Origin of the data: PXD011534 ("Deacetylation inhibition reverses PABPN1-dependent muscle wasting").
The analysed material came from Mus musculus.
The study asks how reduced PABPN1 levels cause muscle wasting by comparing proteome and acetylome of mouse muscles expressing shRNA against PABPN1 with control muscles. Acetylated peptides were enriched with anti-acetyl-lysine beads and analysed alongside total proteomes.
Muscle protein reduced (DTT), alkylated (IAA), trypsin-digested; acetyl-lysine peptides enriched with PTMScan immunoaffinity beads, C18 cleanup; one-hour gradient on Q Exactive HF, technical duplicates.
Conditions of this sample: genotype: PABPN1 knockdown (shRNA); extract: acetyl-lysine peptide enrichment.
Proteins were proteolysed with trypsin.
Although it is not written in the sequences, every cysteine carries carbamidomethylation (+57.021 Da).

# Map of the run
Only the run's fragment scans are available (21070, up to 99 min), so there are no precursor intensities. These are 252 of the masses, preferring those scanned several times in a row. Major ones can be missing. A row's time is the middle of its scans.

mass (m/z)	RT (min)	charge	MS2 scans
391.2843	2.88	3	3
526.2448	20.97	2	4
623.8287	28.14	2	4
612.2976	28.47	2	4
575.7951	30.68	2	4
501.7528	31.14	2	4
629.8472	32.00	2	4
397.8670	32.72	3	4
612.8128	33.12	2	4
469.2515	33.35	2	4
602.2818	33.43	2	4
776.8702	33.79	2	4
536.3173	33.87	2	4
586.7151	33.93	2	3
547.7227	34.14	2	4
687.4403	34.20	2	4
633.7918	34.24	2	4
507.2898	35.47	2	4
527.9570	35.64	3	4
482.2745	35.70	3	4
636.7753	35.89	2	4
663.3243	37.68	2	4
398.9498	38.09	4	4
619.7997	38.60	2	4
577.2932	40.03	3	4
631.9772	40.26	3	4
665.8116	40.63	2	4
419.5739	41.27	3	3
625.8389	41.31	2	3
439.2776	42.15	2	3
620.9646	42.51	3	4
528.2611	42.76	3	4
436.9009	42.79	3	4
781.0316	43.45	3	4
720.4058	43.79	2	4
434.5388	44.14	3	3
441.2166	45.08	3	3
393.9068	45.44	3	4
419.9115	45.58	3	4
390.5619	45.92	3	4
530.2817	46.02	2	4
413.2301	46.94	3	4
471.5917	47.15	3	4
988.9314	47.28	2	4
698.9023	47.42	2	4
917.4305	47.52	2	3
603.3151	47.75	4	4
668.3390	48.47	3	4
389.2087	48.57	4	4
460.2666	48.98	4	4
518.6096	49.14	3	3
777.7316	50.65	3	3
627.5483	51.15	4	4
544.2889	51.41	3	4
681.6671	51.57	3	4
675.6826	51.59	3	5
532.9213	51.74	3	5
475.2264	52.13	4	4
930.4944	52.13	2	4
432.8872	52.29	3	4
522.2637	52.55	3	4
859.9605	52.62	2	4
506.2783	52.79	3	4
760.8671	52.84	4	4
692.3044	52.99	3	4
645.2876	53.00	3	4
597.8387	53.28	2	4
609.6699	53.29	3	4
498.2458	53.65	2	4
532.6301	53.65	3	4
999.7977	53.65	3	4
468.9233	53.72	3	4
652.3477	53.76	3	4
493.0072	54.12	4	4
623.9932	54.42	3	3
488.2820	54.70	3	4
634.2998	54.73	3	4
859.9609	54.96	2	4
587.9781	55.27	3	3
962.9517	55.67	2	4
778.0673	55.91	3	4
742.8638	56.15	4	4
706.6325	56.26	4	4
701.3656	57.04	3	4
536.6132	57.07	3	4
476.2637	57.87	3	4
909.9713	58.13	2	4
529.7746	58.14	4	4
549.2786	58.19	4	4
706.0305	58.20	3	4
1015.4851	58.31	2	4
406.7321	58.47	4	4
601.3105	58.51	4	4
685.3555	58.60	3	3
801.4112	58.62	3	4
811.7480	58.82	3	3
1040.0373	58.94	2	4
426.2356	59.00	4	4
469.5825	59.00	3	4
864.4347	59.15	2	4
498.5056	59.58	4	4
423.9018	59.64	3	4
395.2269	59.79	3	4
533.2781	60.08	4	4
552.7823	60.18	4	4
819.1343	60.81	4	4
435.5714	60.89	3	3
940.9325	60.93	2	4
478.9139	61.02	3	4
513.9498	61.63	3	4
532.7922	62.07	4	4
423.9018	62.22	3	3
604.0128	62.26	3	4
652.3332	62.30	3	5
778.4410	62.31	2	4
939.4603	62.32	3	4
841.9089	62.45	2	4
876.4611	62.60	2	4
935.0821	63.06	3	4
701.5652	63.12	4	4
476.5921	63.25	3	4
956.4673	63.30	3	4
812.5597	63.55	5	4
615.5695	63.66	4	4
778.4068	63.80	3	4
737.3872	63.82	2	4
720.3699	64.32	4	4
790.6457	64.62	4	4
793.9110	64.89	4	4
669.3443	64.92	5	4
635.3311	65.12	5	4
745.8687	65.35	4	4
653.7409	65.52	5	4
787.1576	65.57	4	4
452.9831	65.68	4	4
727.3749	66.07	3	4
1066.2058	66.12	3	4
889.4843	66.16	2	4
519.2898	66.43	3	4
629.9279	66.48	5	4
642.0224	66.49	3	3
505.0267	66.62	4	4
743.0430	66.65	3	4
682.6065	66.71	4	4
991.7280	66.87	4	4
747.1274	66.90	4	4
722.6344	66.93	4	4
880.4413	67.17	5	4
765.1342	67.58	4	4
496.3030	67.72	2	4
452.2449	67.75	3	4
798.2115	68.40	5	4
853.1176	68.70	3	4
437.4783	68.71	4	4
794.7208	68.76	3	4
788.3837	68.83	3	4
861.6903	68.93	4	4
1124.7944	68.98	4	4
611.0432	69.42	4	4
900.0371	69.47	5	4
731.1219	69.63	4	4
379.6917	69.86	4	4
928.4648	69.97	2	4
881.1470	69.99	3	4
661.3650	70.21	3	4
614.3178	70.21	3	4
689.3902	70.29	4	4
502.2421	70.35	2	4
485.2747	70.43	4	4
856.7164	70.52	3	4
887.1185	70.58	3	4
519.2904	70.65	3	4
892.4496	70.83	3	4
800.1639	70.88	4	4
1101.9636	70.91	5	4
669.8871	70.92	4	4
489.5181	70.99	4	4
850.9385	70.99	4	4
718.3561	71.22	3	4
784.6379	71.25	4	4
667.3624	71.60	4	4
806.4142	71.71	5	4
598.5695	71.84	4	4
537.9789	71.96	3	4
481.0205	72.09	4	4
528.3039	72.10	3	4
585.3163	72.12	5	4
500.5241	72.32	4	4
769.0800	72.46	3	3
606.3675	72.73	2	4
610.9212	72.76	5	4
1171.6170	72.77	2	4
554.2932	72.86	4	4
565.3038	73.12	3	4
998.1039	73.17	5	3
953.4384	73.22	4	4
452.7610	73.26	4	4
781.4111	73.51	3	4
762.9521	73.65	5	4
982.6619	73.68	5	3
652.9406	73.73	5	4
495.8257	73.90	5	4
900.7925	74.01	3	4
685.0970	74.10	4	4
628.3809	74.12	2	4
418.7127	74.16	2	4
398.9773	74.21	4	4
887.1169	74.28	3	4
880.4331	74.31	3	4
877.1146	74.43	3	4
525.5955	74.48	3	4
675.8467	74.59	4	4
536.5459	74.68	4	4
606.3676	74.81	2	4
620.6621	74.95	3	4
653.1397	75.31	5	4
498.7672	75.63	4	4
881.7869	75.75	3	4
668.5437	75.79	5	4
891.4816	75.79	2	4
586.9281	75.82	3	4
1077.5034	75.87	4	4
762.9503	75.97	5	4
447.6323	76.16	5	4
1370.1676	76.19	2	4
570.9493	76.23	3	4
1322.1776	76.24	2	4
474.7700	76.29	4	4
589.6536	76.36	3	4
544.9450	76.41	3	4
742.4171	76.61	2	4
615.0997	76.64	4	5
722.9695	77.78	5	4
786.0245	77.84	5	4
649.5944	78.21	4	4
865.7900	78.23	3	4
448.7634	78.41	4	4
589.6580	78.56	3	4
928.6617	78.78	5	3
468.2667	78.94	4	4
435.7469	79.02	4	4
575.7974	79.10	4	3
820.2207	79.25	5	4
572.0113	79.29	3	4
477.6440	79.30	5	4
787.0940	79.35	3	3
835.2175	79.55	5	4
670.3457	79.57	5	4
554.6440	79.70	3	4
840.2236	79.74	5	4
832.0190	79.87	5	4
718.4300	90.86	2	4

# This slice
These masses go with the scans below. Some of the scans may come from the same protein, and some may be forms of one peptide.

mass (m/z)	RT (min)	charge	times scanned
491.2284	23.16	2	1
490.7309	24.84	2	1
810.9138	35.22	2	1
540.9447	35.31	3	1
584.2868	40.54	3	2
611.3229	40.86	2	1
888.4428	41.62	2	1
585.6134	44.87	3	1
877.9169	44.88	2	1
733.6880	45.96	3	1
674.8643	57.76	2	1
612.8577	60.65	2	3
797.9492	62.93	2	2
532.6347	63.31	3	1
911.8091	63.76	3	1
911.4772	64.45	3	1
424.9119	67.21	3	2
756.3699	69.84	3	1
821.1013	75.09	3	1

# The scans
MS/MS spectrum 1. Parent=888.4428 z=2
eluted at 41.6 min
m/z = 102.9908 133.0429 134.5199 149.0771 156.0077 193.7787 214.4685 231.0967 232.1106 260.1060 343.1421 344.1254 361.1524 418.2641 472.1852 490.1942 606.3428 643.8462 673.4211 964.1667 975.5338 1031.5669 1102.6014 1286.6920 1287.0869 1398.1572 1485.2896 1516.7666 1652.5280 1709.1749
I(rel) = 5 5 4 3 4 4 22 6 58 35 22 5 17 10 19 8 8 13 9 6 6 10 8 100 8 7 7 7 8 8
ID: CVTEPSAGSDVAAIK(+42.01)TK, fairly high, 90%
Source protein: Medium-chain specific acyl-CoA dehydrogenase, mitochondrial (Acadm, P45952)
Annotation:
418.2641 → y3
673.4211 → y6
1031.5669 → y10
1102.6014 → y11
1286.6920 → y13
643.8462 → y13^2
1516.7666 → y15
260.1060 → b2
361.1524 → b3
490.1942 → b4
343.1421 → b3-H2O
472.1852 → b4-H2O
133.0429 → a1
232.1106 → a2
231.0967 → int(TE)

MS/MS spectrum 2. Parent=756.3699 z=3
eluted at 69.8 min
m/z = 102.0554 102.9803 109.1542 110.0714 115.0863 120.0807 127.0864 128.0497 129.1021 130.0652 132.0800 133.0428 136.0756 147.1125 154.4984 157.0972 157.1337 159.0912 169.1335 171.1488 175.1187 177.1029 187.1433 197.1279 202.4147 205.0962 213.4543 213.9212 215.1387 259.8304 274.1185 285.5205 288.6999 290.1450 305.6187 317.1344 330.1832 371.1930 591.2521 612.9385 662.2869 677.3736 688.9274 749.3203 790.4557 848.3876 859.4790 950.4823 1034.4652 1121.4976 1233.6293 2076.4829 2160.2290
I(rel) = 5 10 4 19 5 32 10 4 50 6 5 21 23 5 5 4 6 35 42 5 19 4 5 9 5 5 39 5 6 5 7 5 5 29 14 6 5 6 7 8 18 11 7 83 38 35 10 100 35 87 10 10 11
ID: RVYK(+43.01)SLCPVSWVSAWDDR, fairly high, 90%
Source protein: Cytochrome c oxidase subunit 6B1 (Cox6b1, P56391)
Annotation:
175.1187 → y1
290.1450 → y2
591.2521 → y4
662.2869 → y5
749.3203 → y6
848.3876 → y7
1034.4652 → y8
1121.4976 → y9
677.3736 → b5
790.4557 → b6
950.4823 → b7
1233.6293 → b10
120.0807 → b2-NH3^2
330.1832 → b5-H2O^2
169.1335 → int(PV-CO)
197.1279 → int(PV)
274.1185 → int(SW)
133.0428 → imm C(cam)
136.0756 → imm Y
159.0912 → imm W

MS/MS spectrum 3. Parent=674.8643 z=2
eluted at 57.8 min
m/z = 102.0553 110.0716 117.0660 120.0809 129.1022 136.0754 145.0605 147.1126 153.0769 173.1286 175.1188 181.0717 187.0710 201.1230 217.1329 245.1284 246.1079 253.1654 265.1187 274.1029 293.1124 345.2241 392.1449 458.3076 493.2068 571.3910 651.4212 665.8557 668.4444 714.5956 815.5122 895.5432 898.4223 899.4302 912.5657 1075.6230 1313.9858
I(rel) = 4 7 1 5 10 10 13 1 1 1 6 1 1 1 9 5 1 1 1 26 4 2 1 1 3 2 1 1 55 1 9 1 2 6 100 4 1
ID: SGEYPFPLIK(+42.01)R, high, 99%
Source protein: Medium-chain specific acyl-CoA dehydrogenase, mitochondrial (Acadm, P45952)
Annotation:
175.1188 → y1
345.2241 → y2
458.3076 → y3
571.3910 → y4
668.4444 → y5
815.5122 → y6
912.5657 → y7
1075.6230 → y8
145.0605 → b2
274.1029 → b3
651.4212 → y5-NH3
895.5432 → y7-NH3
117.0660 → a2
246.1079 → a3
665.8557 → prec-H2O^2
187.0710 → int(GE)
217.1329 → int(PF-CO)
245.1284 → int(PF)
265.1187 → int(EY-CO)
293.1124 → int(EY)
102.0553 → imm E
120.0809 → imm F
136.0754 → imm Y

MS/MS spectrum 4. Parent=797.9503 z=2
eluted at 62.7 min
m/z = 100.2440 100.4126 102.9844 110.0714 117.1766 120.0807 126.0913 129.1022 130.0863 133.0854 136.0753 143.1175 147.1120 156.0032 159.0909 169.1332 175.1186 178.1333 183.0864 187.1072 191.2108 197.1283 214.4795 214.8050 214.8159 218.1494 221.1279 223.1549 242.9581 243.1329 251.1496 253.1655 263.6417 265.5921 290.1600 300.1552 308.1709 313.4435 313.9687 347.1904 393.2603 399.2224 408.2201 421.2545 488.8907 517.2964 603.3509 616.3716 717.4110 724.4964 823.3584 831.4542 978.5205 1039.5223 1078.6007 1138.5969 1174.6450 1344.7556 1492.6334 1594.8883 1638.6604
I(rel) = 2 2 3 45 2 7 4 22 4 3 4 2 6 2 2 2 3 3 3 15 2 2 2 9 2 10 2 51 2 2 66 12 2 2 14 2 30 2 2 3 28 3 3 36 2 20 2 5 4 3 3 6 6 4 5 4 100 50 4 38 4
ID: HLGLPVFNTVK(+42.01)EAK, high, 99%
Source protein: Succinate--CoA ligase [ADP/GDP-forming] subunit alpha, mitochondrial (Suclg1, Q9WUM5)
Annotation:
147.1120 → y1
218.1494 → y2
347.1904 → y3
517.2964 → y4
717.4110 → y6
831.4542 → y7
978.5205 → y8
1174.6450 → y10
1344.7556 → y12
251.1496 → b2
308.1709 → b3
421.2545 → b4
1078.6007 → b10
129.1022 → y1-H2O
130.0863 → y1-NH3
290.1600 → b3-H2O
223.1549 → a2
393.2603 → a4
1594.8883 → prec
169.1332 → int(PV-CO)
197.1283 → int(PV)
300.1552 → int(K(+42.01)E)
399.2224 → int(VK(+42.01)E)
110.0714 → imm H
120.0807 → imm F
126.0913 → imm K(ac)-NH3
143.1175 → imm K(ac)

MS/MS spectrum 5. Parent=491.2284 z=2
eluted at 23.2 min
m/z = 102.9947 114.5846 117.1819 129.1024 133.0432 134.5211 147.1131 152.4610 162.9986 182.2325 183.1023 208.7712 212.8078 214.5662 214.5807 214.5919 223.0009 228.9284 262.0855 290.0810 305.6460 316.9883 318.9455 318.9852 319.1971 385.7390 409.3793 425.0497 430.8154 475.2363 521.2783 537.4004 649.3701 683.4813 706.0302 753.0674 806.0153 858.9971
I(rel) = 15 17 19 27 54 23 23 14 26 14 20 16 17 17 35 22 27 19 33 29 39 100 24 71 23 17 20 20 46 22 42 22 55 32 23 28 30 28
ID: CEK(+42.01)AMTAK with an M+1 precursor, low, 60%
Source protein: Cytochrome c oxidase subunit 6B1 (Cox6b1, P56391), if the peptide is right
Annotation:
147.1131 → y1
319.1971 → y3
521.2783 → y5
290.0810 → b2
129.1024 → y1-H2O
133.0432 → a1
262.0855 → a2

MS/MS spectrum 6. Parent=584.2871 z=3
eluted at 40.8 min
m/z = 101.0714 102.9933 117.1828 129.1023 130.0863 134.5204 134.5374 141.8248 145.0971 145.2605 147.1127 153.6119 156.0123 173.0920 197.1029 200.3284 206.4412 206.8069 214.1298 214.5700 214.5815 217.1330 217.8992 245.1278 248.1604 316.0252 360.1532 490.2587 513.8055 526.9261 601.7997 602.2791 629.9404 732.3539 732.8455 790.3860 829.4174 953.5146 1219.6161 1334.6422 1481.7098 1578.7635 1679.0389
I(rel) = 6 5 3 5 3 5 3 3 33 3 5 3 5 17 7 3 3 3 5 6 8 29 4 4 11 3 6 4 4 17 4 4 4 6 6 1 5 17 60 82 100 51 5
ID: TAPFDSRFPNQNQTK, high, 99%
Source protein: Cytochrome c oxidase subunit 6B1 (Cox6b1, P56391)
Annotation:
147.1127 → y1
248.1604 → y2
490.2587 → y4
829.4174 → y7
1219.6161 → y10
1334.6422 → y11
1481.7098 → y12
1578.7635 → y13
526.9261 → y13^3
173.0920 → b2
129.1023 → y1-H2O
130.0863 → y1-NH3
601.7997 → y10-NH3^2
732.8455 → y12-NH3^2
145.0971 → a2
217.1330 → int(PF-CO)
245.1278 → int(PF)
360.1532 → int(PFD)
101.0714 → imm Q

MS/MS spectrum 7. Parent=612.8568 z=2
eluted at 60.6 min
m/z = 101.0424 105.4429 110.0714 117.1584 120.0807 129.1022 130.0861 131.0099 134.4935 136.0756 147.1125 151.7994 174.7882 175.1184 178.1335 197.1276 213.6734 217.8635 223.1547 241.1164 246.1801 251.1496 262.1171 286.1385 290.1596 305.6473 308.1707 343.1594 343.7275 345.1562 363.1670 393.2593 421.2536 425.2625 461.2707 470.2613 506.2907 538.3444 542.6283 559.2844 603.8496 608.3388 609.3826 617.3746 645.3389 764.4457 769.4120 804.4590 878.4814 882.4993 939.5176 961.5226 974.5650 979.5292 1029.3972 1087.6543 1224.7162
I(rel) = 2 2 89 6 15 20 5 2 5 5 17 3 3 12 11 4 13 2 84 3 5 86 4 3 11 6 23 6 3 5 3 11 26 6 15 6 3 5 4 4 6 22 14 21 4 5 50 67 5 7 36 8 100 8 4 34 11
Against scan 4, the neutral mass is about 370.19 Da lighter. Shared peaks include scan 4's b2, b3, b4 and y1. Shifted by that mass: that scan's y7 to 461.2707 (y4 here), y8 to 608.3388 (y5 here), y10 to 804.4590 (y7 here), y12 to 974.5650 (y9 here).
ID: HLGLPVFNTVK, high, 99%
Source protein: Succinate--CoA ligase [ADP/GDP-forming] subunit alpha, mitochondrial (Suclg1, Q9WUM5)
Annotation:
147.1125 → y1
246.1801 → y2
461.2707 → y4
608.3388 → y5
804.4590 → y7
974.5650 → y9
1087.6543 → y10
251.1496 → b2
308.1707 → b3
421.2536 → b4
617.3746 → b6
764.4457 → b7
878.4814 → b8
979.5292 → b9
129.1022 → y1-H2O
130.0861 → y1-NH3
290.1596 → b3-H2O
961.5226 → b9-H2O
223.1547 → a2
393.2593 → a4
603.8496 → prec-H2O^2
197.1276 → int(PV)
262.1171 → int(FN)
345.1562 → int(FNT-H2O)
363.1670 → int(FNT)
559.2844 → int(PVFNT)
110.0714 → imm H
120.0807 → imm F

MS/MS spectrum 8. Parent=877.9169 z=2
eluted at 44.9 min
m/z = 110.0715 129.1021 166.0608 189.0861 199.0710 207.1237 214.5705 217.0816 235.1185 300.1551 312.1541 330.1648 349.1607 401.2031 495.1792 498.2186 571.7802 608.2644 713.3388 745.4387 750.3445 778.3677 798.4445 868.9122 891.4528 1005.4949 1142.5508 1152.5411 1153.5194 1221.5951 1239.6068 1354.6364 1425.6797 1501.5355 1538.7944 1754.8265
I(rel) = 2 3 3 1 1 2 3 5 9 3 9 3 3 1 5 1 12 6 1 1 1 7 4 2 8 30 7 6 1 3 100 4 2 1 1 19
ID: DTIADPHNLK(+42.01)ICCR, high, 99%
Source protein: Oxaloacetate tautomerase Fahd2a, mitochondrial (Fahd2a, Q3TC72)
Annotation:
495.1792 → y3
608.2644 → y4
778.3677 → y5
891.4528 → y6
1005.4949 → y7
1142.5508 → y8
571.7802 → y8^2
1239.6068 → y9
1354.6364 → y10
1425.6797 → y11
713.3388 → y11^2
217.0816 → b2
330.1648 → b3
401.2031 → b4
750.3445 → b7
199.0710 → b2-H2O
312.1541 → b3-H2O
498.2186 → b5-H2O
189.0861 → a2
868.9122 → prec-H2O^2
1754.8265 → prec
207.1237 → int(PH-CO)
235.1185 → int(PH)
300.1551 → int(IAD)
349.1607 → int(PHN)
745.4387 → int(PHNLK(+42.01)I)
110.0715 → imm H

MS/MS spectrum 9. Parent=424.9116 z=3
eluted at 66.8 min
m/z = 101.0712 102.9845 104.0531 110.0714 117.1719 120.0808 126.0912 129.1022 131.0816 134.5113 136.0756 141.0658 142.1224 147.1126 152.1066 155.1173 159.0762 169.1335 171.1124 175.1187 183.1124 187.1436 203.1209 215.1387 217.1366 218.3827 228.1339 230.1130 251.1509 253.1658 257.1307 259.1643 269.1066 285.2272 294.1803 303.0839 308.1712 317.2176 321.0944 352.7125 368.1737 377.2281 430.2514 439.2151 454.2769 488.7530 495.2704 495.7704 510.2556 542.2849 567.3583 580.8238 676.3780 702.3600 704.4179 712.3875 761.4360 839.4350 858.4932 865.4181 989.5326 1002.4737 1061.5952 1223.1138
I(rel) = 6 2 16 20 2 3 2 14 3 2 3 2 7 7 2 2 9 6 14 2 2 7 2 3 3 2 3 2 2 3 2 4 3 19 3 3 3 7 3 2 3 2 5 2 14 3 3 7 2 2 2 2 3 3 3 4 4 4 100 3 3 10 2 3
ID: IGIMPGHIHK(+42.01)K, high, 99%
Source protein: Succinate--CoA ligase [ADP/GDP-forming] subunit alpha, mitochondrial (Suclg1, Q9WUM5)
Annotation:
147.1126 → y1
317.2176 → y2
454.2769 → y3
567.3583 → y4
704.4179 → y5
352.7125 → y5^2
761.4360 → y6
858.4932 → y7
989.5326 → y8
495.2704 → y8^2
171.1124 → b2
129.1022 → y1-H2O
251.1509 → int(HI)
308.1712 → int(HK(+42.01))
542.2849 → int(PGHIH)
712.3875 → int(PGHIHK(+42.01))
104.0531 → imm M
110.0714 → imm H
126.0912 → imm K(ac)-NH3

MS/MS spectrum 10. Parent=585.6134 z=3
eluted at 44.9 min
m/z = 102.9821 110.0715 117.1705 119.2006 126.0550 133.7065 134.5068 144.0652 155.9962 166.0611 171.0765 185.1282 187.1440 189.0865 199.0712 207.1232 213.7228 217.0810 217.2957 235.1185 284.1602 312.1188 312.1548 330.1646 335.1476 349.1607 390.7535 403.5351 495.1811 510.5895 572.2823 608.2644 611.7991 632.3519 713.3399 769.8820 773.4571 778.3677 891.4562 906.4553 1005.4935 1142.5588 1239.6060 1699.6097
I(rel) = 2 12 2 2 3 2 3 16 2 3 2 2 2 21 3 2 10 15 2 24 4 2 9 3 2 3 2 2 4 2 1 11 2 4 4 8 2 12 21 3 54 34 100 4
The same neutral mass as scan 8, in a different charge state and at about the same time. Recurring here: scan 8's y3, y4, y5, y6, y7, y8, y9 and y11^2.
ID: DTIADPHNLK(+42.01)ICCR, high, 99%
Source protein: Oxaloacetate tautomerase Fahd2a, mitochondrial (Fahd2a, Q3TC72)
Annotation:
335.1476 → y2
495.1811 → y3
608.2644 → y4
778.3677 → y5
891.4562 → y6
1005.4935 → y7
1142.5588 → y8
1239.6060 → y9
713.3399 → y11^2
769.8820 → y12^2
217.0810 → b2
330.1646 → b3
611.7991 → y9-NH3^2
199.0712 → b2-H2O
312.1548 → b3-H2O
189.0865 → a2
185.1282 → int(IA)
207.1232 → int(PH-CO)
235.1185 → int(PH)
349.1607 → int(PHN)
632.3519 → int(PHNLK(+42.01))
110.0715 → imm H

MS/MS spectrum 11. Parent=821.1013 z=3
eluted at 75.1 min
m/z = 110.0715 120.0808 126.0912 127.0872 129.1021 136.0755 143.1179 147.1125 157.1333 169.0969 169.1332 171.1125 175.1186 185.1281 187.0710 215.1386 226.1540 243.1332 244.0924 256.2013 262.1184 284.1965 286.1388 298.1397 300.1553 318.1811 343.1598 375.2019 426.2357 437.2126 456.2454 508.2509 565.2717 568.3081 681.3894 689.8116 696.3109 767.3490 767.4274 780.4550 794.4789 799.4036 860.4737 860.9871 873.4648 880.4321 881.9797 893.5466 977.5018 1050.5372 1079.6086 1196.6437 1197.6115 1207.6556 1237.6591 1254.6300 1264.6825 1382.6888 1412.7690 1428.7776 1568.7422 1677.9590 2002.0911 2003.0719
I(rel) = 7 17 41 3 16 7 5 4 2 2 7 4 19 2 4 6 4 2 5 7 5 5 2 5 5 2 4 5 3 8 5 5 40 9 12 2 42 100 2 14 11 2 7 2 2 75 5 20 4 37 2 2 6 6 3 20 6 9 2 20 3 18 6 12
ID: VPKENVLIGEGAGFK(+42.01)IAMGAFDR, high, 98%
Source protein: Medium-chain specific acyl-CoA dehydrogenase, mitochondrial (Acadm, P45952)
Annotation:
175.1186 → y1
437.2126 → y3
508.2509 → y4
565.2717 → y5
696.3109 → y6
767.3490 → y7
880.4321 → y8
1050.5372 → y9
1197.6115 → y10
1254.6300 → y11
1382.6888 → y13
1568.7422 → y15
568.3081 → b5
780.4550 → b7
893.5466 → b8
1079.6086 → b10
1207.6556 → b12
1264.6825 → b13
169.1332 → a2
157.1333 → int(IA-CO)
171.1125 → int(IG)
185.1281 → int(IA)
187.0710 → int(GE)
226.1540 → int(PK)
244.0924 → int(EN)
256.2013 → int(K(+42.01)I-CO)
284.1965 → int(K(+42.01)I)
300.1553 → int(IGE)
318.1811 → int(FK(+42.01))
343.1598 → int(ENV)
375.2019 → int(GFK(+42.01))
456.2454 → int(ENVL)
681.3894 → int(PKENVL)
120.0808 → imm F
126.0912 → imm K(ac)-NH3
143.1179 → imm K(ac)

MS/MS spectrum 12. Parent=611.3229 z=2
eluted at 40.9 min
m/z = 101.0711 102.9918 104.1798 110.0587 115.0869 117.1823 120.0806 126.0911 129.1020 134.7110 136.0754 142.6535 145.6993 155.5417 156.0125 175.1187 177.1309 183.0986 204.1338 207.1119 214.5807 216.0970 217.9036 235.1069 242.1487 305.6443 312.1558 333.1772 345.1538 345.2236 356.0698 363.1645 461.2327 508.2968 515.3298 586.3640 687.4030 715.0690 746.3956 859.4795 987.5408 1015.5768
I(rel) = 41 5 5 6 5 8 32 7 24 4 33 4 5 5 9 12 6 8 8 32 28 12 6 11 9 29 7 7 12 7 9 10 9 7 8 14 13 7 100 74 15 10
ID: FSQICAK(+42.01)AVR, high, 99%
Source protein: ATP synthase F(1) complex subunit epsilon, mitochondrial (Atp5f1e, P56382)
Annotation:
175.1187 → y1
345.2236 → y3
515.3298 → y4
586.3640 → y5
746.3956 → y6
859.4795 → y7
987.5408 → y8
235.1069 → b2
363.1645 → b3
345.1538 → b3-H2O
207.1119 → a2
216.0970 → int(SQ)
242.1487 → int(QI)
101.0711 → imm Q
120.0806 → imm F
126.0911 → imm K(ac)-NH3

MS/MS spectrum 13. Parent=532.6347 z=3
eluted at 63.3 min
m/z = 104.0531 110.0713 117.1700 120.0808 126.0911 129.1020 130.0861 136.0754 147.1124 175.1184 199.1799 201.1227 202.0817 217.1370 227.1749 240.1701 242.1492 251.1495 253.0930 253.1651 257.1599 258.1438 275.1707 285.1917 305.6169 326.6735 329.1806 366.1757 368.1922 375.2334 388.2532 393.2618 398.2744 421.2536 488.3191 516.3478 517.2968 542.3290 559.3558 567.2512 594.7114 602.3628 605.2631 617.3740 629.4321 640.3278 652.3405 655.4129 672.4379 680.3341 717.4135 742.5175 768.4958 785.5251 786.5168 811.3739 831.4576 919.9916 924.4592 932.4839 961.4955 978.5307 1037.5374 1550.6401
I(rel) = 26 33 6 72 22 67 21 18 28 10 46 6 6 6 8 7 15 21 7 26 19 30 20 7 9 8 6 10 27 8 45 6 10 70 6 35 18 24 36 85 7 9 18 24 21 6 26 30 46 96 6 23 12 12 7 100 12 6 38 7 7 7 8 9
ID: HLGLPVFNTVK(+42.01)EAK with an M+1 precursor, high, 99%
Source protein: Succinate--CoA ligase [ADP/GDP-forming] subunit alpha, mitochondrial (Suclg1, Q9WUM5)
Annotation:
147.1124 → y1
517.2968 → y4
717.4135 → y6
831.4576 → y7
978.5307 → y8
251.1495 → b2
421.2536 → b4
617.3740 → b6
129.1020 → y1-H2O
130.0861 → y1-NH3
201.1227 → y2-NH3
329.1806 → y3-H2O
961.4955 → y8-NH3
393.2618 → a4
110.0713 → imm H
120.0808 → imm F
126.0911 → imm K(ac)-NH3

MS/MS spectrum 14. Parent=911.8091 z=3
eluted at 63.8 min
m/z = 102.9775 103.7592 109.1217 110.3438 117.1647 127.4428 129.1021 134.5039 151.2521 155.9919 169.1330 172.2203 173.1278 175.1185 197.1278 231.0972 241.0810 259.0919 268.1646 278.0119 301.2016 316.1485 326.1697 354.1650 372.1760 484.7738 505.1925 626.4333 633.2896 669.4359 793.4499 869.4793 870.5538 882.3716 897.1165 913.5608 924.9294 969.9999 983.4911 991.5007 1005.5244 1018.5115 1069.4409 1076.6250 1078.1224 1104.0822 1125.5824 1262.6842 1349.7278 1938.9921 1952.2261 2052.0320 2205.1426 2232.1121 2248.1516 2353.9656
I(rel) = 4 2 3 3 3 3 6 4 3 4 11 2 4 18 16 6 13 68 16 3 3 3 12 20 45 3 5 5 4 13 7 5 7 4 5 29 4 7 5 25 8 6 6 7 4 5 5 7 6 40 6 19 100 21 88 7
ID: EEIIPVAPEYDKSGEYPFPLIK(+43.01)R, very low, 30%
Source protein: Medium-chain specific acyl-CoA dehydrogenase, mitochondrial (Acadm, P45952), if the peptide is right
Annotation:
175.1185 → y1
669.4359 → y5
913.5608 → y7
1076.6250 → y8
1262.6842 → y10
1349.7278 → y11
991.5007 → y16^2
259.0919 → b2
372.1760 → b3
1018.5115 → y17-NH3^2
2232.1121 → y19-NH3
241.0810 → b2-H2O
354.1650 → b3-H2O
231.0972 → a2
268.1646 → int(PVA)
505.1925 → int(PEYD)
633.2896 → int(PEYDK)

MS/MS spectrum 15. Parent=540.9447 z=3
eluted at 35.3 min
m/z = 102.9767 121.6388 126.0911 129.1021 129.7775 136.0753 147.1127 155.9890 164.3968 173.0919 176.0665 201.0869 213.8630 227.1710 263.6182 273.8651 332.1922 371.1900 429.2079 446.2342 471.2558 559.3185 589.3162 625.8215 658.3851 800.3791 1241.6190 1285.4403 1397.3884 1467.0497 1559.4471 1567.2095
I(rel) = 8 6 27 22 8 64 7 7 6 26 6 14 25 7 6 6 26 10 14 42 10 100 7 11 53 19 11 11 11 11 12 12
ID: AEK(+42.01)KGDEYVINGQK, fairly high, 95%
Source protein: Medium-chain specific acyl-CoA dehydrogenase, mitochondrial (Acadm, P45952)
Annotation:
147.1127 → y1
332.1922 → y3
446.2342 → y4
559.3185 → y5
658.3851 → y6
625.8215 → y11^2
201.0869 → b2
371.1900 → b3
800.3791 → b7
129.1021 → y1-H2O
429.2079 → y4-NH3
173.0919 → a2
471.2558 → int(K(+42.01)KGD)
126.0911 → imm K(ac)-NH3
136.0753 → imm Y

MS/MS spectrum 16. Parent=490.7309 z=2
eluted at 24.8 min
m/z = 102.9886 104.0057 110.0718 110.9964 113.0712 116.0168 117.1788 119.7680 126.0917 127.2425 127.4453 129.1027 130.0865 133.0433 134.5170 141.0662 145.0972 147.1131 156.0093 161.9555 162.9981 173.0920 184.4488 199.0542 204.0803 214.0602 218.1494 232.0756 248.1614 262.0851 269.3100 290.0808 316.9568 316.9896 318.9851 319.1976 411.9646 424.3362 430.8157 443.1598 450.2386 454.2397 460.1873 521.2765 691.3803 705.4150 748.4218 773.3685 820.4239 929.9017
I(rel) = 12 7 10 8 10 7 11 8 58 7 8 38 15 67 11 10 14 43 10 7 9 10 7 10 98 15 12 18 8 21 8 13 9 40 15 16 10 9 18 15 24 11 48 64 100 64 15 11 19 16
ID: CEK(+42.01)AMTAK, high, 99%
Source protein: Cytochrome c oxidase subunit 6B1 (Cox6b1, P56391)
Annotation:
147.1131 → y1
218.1494 → y2
319.1976 → y3
450.2386 → y4
521.2765 → y5
691.3803 → y6
820.4239 → y7
290.0808 → b2
460.1873 → b3
129.1027 → y1-H2O
130.0865 → y1-NH3
443.1598 → b3-NH3
133.0433 → a1
262.0851 → a2
145.0972 → int(TA-CO)
173.0920 → int(TA)
126.0917 → imm K(ac)-NH3

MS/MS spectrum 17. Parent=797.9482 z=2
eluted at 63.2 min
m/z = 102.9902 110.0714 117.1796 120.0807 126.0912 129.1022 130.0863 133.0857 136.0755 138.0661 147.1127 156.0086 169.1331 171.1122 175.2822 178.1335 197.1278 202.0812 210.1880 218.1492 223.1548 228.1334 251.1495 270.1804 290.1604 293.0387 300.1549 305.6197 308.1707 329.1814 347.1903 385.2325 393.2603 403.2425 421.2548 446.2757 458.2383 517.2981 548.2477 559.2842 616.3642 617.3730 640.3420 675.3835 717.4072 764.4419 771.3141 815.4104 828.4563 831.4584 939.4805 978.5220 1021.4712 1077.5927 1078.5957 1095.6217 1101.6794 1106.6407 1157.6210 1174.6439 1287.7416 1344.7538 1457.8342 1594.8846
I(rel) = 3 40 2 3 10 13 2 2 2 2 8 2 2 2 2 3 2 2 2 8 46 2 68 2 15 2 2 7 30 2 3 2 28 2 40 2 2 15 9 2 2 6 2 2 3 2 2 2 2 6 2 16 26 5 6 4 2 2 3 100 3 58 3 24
Same precursor as scan 4 and at about the same time. The peaks in common include scan 4's y2, y3, y4, y6, y7, y8, y10 and y12.
ID: HLGLPVFNTVK(+42.01)EAK, high, 99%
Source protein: Succinate--CoA ligase [ADP/GDP-forming] subunit alpha, mitochondrial (Suclg1, Q9WUM5)
Annotation:
147.1127 → y1
218.1492 → y2
347.1903 → y3
517.2981 → y4
616.3642 → y5
717.4072 → y6
831.4584 → y7
978.5220 → y8
1077.5927 → y9
1174.6439 → y10
1287.7416 → y11
1344.7538 → y12
1457.8342 → y13
251.1495 → b2
308.1707 → b3
421.2548 → b4
617.3730 → b6
764.4419 → b7
1078.5957 → b10
129.1022 → y1-H2O
130.0863 → y1-NH3
329.1814 → y3-H2O
1157.6210 → y10-NH3
290.1604 → b3-H2O
403.2425 → b4-H2O
223.1548 → a2
393.2603 → a4
1594.8846 → prec
169.1331 → int(PV-CO)
171.1122 → int(LG)
197.1278 → int(PV)
270.1804 → int(VK(+42.01))
300.1549 → int(K(+42.01)E)
458.2383 → int(PVFN)
559.2842 → int(PVFNT)
110.0714 → imm H
120.0807 → imm F
126.0912 → imm K(ac)-NH3

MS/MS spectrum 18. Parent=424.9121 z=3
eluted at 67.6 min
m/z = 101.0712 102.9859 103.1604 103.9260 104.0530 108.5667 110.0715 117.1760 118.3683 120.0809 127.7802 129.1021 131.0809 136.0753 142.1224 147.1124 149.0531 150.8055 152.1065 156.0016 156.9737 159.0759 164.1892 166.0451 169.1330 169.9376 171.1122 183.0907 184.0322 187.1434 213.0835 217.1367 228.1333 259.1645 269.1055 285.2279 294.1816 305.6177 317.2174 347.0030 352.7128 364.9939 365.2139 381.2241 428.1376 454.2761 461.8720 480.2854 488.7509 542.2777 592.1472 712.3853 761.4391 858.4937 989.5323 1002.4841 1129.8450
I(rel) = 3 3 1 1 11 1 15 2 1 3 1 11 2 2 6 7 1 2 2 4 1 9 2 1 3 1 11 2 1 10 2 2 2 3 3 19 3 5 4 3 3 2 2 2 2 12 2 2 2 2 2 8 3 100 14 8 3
Same precursor as scan 9. The peaks in common include that scan's b2, y1, y2, y3, y5^2, y6, y7 and y8.
ID: IGIMPGHIHK(+42.01)K, high, 99%
Source protein: Succinate--CoA ligase [ADP/GDP-forming] subunit alpha, mitochondrial (Suclg1, Q9WUM5)
Annotation:
147.1124 → y1
317.2174 → y2
454.2761 → y3
352.7128 → y5^2
761.4391 → y6
381.2241 → y6^2
858.4937 → y7
989.5323 → y8
171.1122 → b2
129.1021 → y1-H2O
712.3853 → int(PGHIHK(+42.01))
104.0530 → imm M
110.0715 → imm H

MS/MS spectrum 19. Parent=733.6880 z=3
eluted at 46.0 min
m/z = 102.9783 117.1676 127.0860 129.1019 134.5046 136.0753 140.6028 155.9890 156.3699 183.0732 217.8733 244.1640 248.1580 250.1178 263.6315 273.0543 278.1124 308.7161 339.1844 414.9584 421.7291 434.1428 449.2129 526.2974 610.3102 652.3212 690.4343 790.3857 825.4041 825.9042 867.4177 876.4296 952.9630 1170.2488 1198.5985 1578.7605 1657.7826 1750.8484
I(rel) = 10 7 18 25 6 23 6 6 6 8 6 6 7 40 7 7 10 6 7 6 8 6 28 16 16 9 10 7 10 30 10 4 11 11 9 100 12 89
ID: NYK(+42.01)TAPFDSRFPNQNQTK with an M+1 precursor, fairly high, 85%
Source protein: Cytochrome c oxidase subunit 6B1 (Cox6b1, P56391)
Annotation:
248.1580 → y2
610.3102 → y10^2
1578.7605 → y13
825.4041 → y14^2
1750.8484 → y15
278.1124 → b2
129.1019 → y1-H2O
867.4177 → y15-NH3^2
250.1178 → a2
136.0753 → imm Y
825.9042 → y14^2 M+1

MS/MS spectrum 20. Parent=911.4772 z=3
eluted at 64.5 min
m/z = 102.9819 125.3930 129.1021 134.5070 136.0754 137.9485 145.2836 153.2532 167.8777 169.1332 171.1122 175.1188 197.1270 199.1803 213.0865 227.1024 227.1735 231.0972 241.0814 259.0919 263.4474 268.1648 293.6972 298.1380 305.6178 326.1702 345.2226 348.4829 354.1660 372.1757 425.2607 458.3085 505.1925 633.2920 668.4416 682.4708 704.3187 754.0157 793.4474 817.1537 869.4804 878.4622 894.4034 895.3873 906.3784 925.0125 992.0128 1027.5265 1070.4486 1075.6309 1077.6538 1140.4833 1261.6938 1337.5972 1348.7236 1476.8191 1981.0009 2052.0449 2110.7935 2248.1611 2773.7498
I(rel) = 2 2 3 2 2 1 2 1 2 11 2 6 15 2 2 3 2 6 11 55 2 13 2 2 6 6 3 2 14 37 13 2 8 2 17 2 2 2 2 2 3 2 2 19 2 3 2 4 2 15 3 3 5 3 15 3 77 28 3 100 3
Against scan 3, this peptide measures about 1383.70 Da heavier. The peaks in common include that scan's y1, y2, y3, y5 and y8.
ID: EEIIPVAPEYDKSGEYPFPLIK(+42.01)R, high, 99%
Source protein: Medium-chain specific acyl-CoA dehydrogenase, mitochondrial (Acadm, P45952)
Annotation:
175.1188 → y1
345.2226 → y2
458.3085 → y3
668.4416 → y5
1075.6309 → y8
1261.6938 → y10
1348.7236 → y11
1476.8191 → y12
1981.0009 → y16
2052.0449 → y17
2248.1611 → y19
259.0919 → b2
372.1757 → b3
241.0814 → b2-H2O
354.1660 → b3-H2O
231.0972 → a2
169.1332 → int(PV-CO)
171.1122 → int(VA)
197.1270 → int(PV)
199.1803 → int(II-CO)
227.1024 → int(PE)
227.1735 → int(II)
268.1648 → int(PVA)
298.1380 → int(APE)
505.1925 → int(PEYD)
136.0754 → imm Y

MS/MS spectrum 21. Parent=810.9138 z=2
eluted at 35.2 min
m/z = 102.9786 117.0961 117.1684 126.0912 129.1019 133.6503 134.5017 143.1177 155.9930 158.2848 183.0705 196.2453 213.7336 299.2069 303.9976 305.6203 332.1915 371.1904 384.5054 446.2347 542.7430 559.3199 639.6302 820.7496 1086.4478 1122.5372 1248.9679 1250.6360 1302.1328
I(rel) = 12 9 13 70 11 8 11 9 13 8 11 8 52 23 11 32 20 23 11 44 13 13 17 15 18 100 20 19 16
Same neutral mass as scan 15, at another charge and at about the same time. The peaks in common include scan 15's b3, y3, y4 and y5.
ID: AEK(+42.01)KGDEYVINGQK, fairly high, 90%
Source protein: Medium-chain specific acyl-CoA dehydrogenase, mitochondrial (Acadm, P45952)
Annotation:
332.1915 → y3
446.2347 → y4
559.3199 → y5
1122.5372 → y10
1250.6360 → y11
371.1904 → b3
129.1019 → y1-H2O
126.0912 → imm K(ac)-NH3
143.1177 → imm K(ac)

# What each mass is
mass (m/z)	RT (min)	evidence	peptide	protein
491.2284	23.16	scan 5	CEK(+42.01)AMTAK with an M+1 precursor (uncertain)	Cox6b1, if the peptide is right
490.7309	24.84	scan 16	CEK(+42.01)AMTAK	Cox6b1
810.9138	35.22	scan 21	AEK(+42.01)KGDEYVINGQK	Acadm
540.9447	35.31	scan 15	AEK(+42.01)KGDEYVINGQK	Acadm
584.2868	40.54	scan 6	TAPFDSRFPNQNQTK	Cox6b1
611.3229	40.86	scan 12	FSQICAK(+42.01)AVR	Atp5f1e
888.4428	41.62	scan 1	CVTEPSAGSDVAAIK(+42.01)TK	Acadm
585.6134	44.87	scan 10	DTIADPHNLK(+42.01)ICCR	Fahd2a
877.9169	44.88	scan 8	DTIADPHNLK(+42.01)ICCR	Fahd2a
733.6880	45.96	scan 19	NYK(+42.01)TAPFDSRFPNQNQTK with an M+1 precursor	Cox6b1
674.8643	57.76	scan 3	SGEYPFPLIK(+42.01)R	Acadm
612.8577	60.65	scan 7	HLGLPVFNTVK	Suclg1
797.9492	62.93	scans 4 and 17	HLGLPVFNTVK(+42.01)EAK	Suclg1
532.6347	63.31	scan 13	HLGLPVFNTVK(+42.01)EAK with an M+1 precursor	Suclg1
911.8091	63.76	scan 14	EEIIPVAPEYDKSGEYPFPLIK(+43.01)R (only a guess)	Acadm, if the peptide is right
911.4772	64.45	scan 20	EEIIPVAPEYDKSGEYPFPLIK(+42.01)R	Acadm
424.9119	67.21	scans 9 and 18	IGIMPGHIHK(+42.01)K	Suclg1
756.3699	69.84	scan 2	RVYK(+43.01)SLCPVSWVSAWDDR	Cox6b1
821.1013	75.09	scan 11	VPKENVLIGEGAGFK(+42.01)IAMGAFDR	Acadm

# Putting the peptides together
- Scans 1, 3, 11, 15, 20 and 21: 5 peptides of Medium-chain specific acyl-CoA dehydrogenase, mitochondrial (Acadm, P45952). These scans cover residues 58-80, 159-189 and 257-279 of its 421 residues. Scan 14 may belong here too.
- Scans 2, 6, 16 and 19: 4 peptides of Cytochrome c oxidase subunit 6B1 (Cox6b1, P56391). These scans cover residues 11-28, 40-47 and 59-76 of its 86 residues. Scan 5 may belong here too.
- Scans 4, 7, 9, 13, 17 and 18: 3 peptides of Succinate--CoA ligase [ADP/GDP-forming] subunit alpha, mitochondrial (Suclg1, Q9WUM5). These scans cover residues 95-108 and 183-193 of its 346 residues.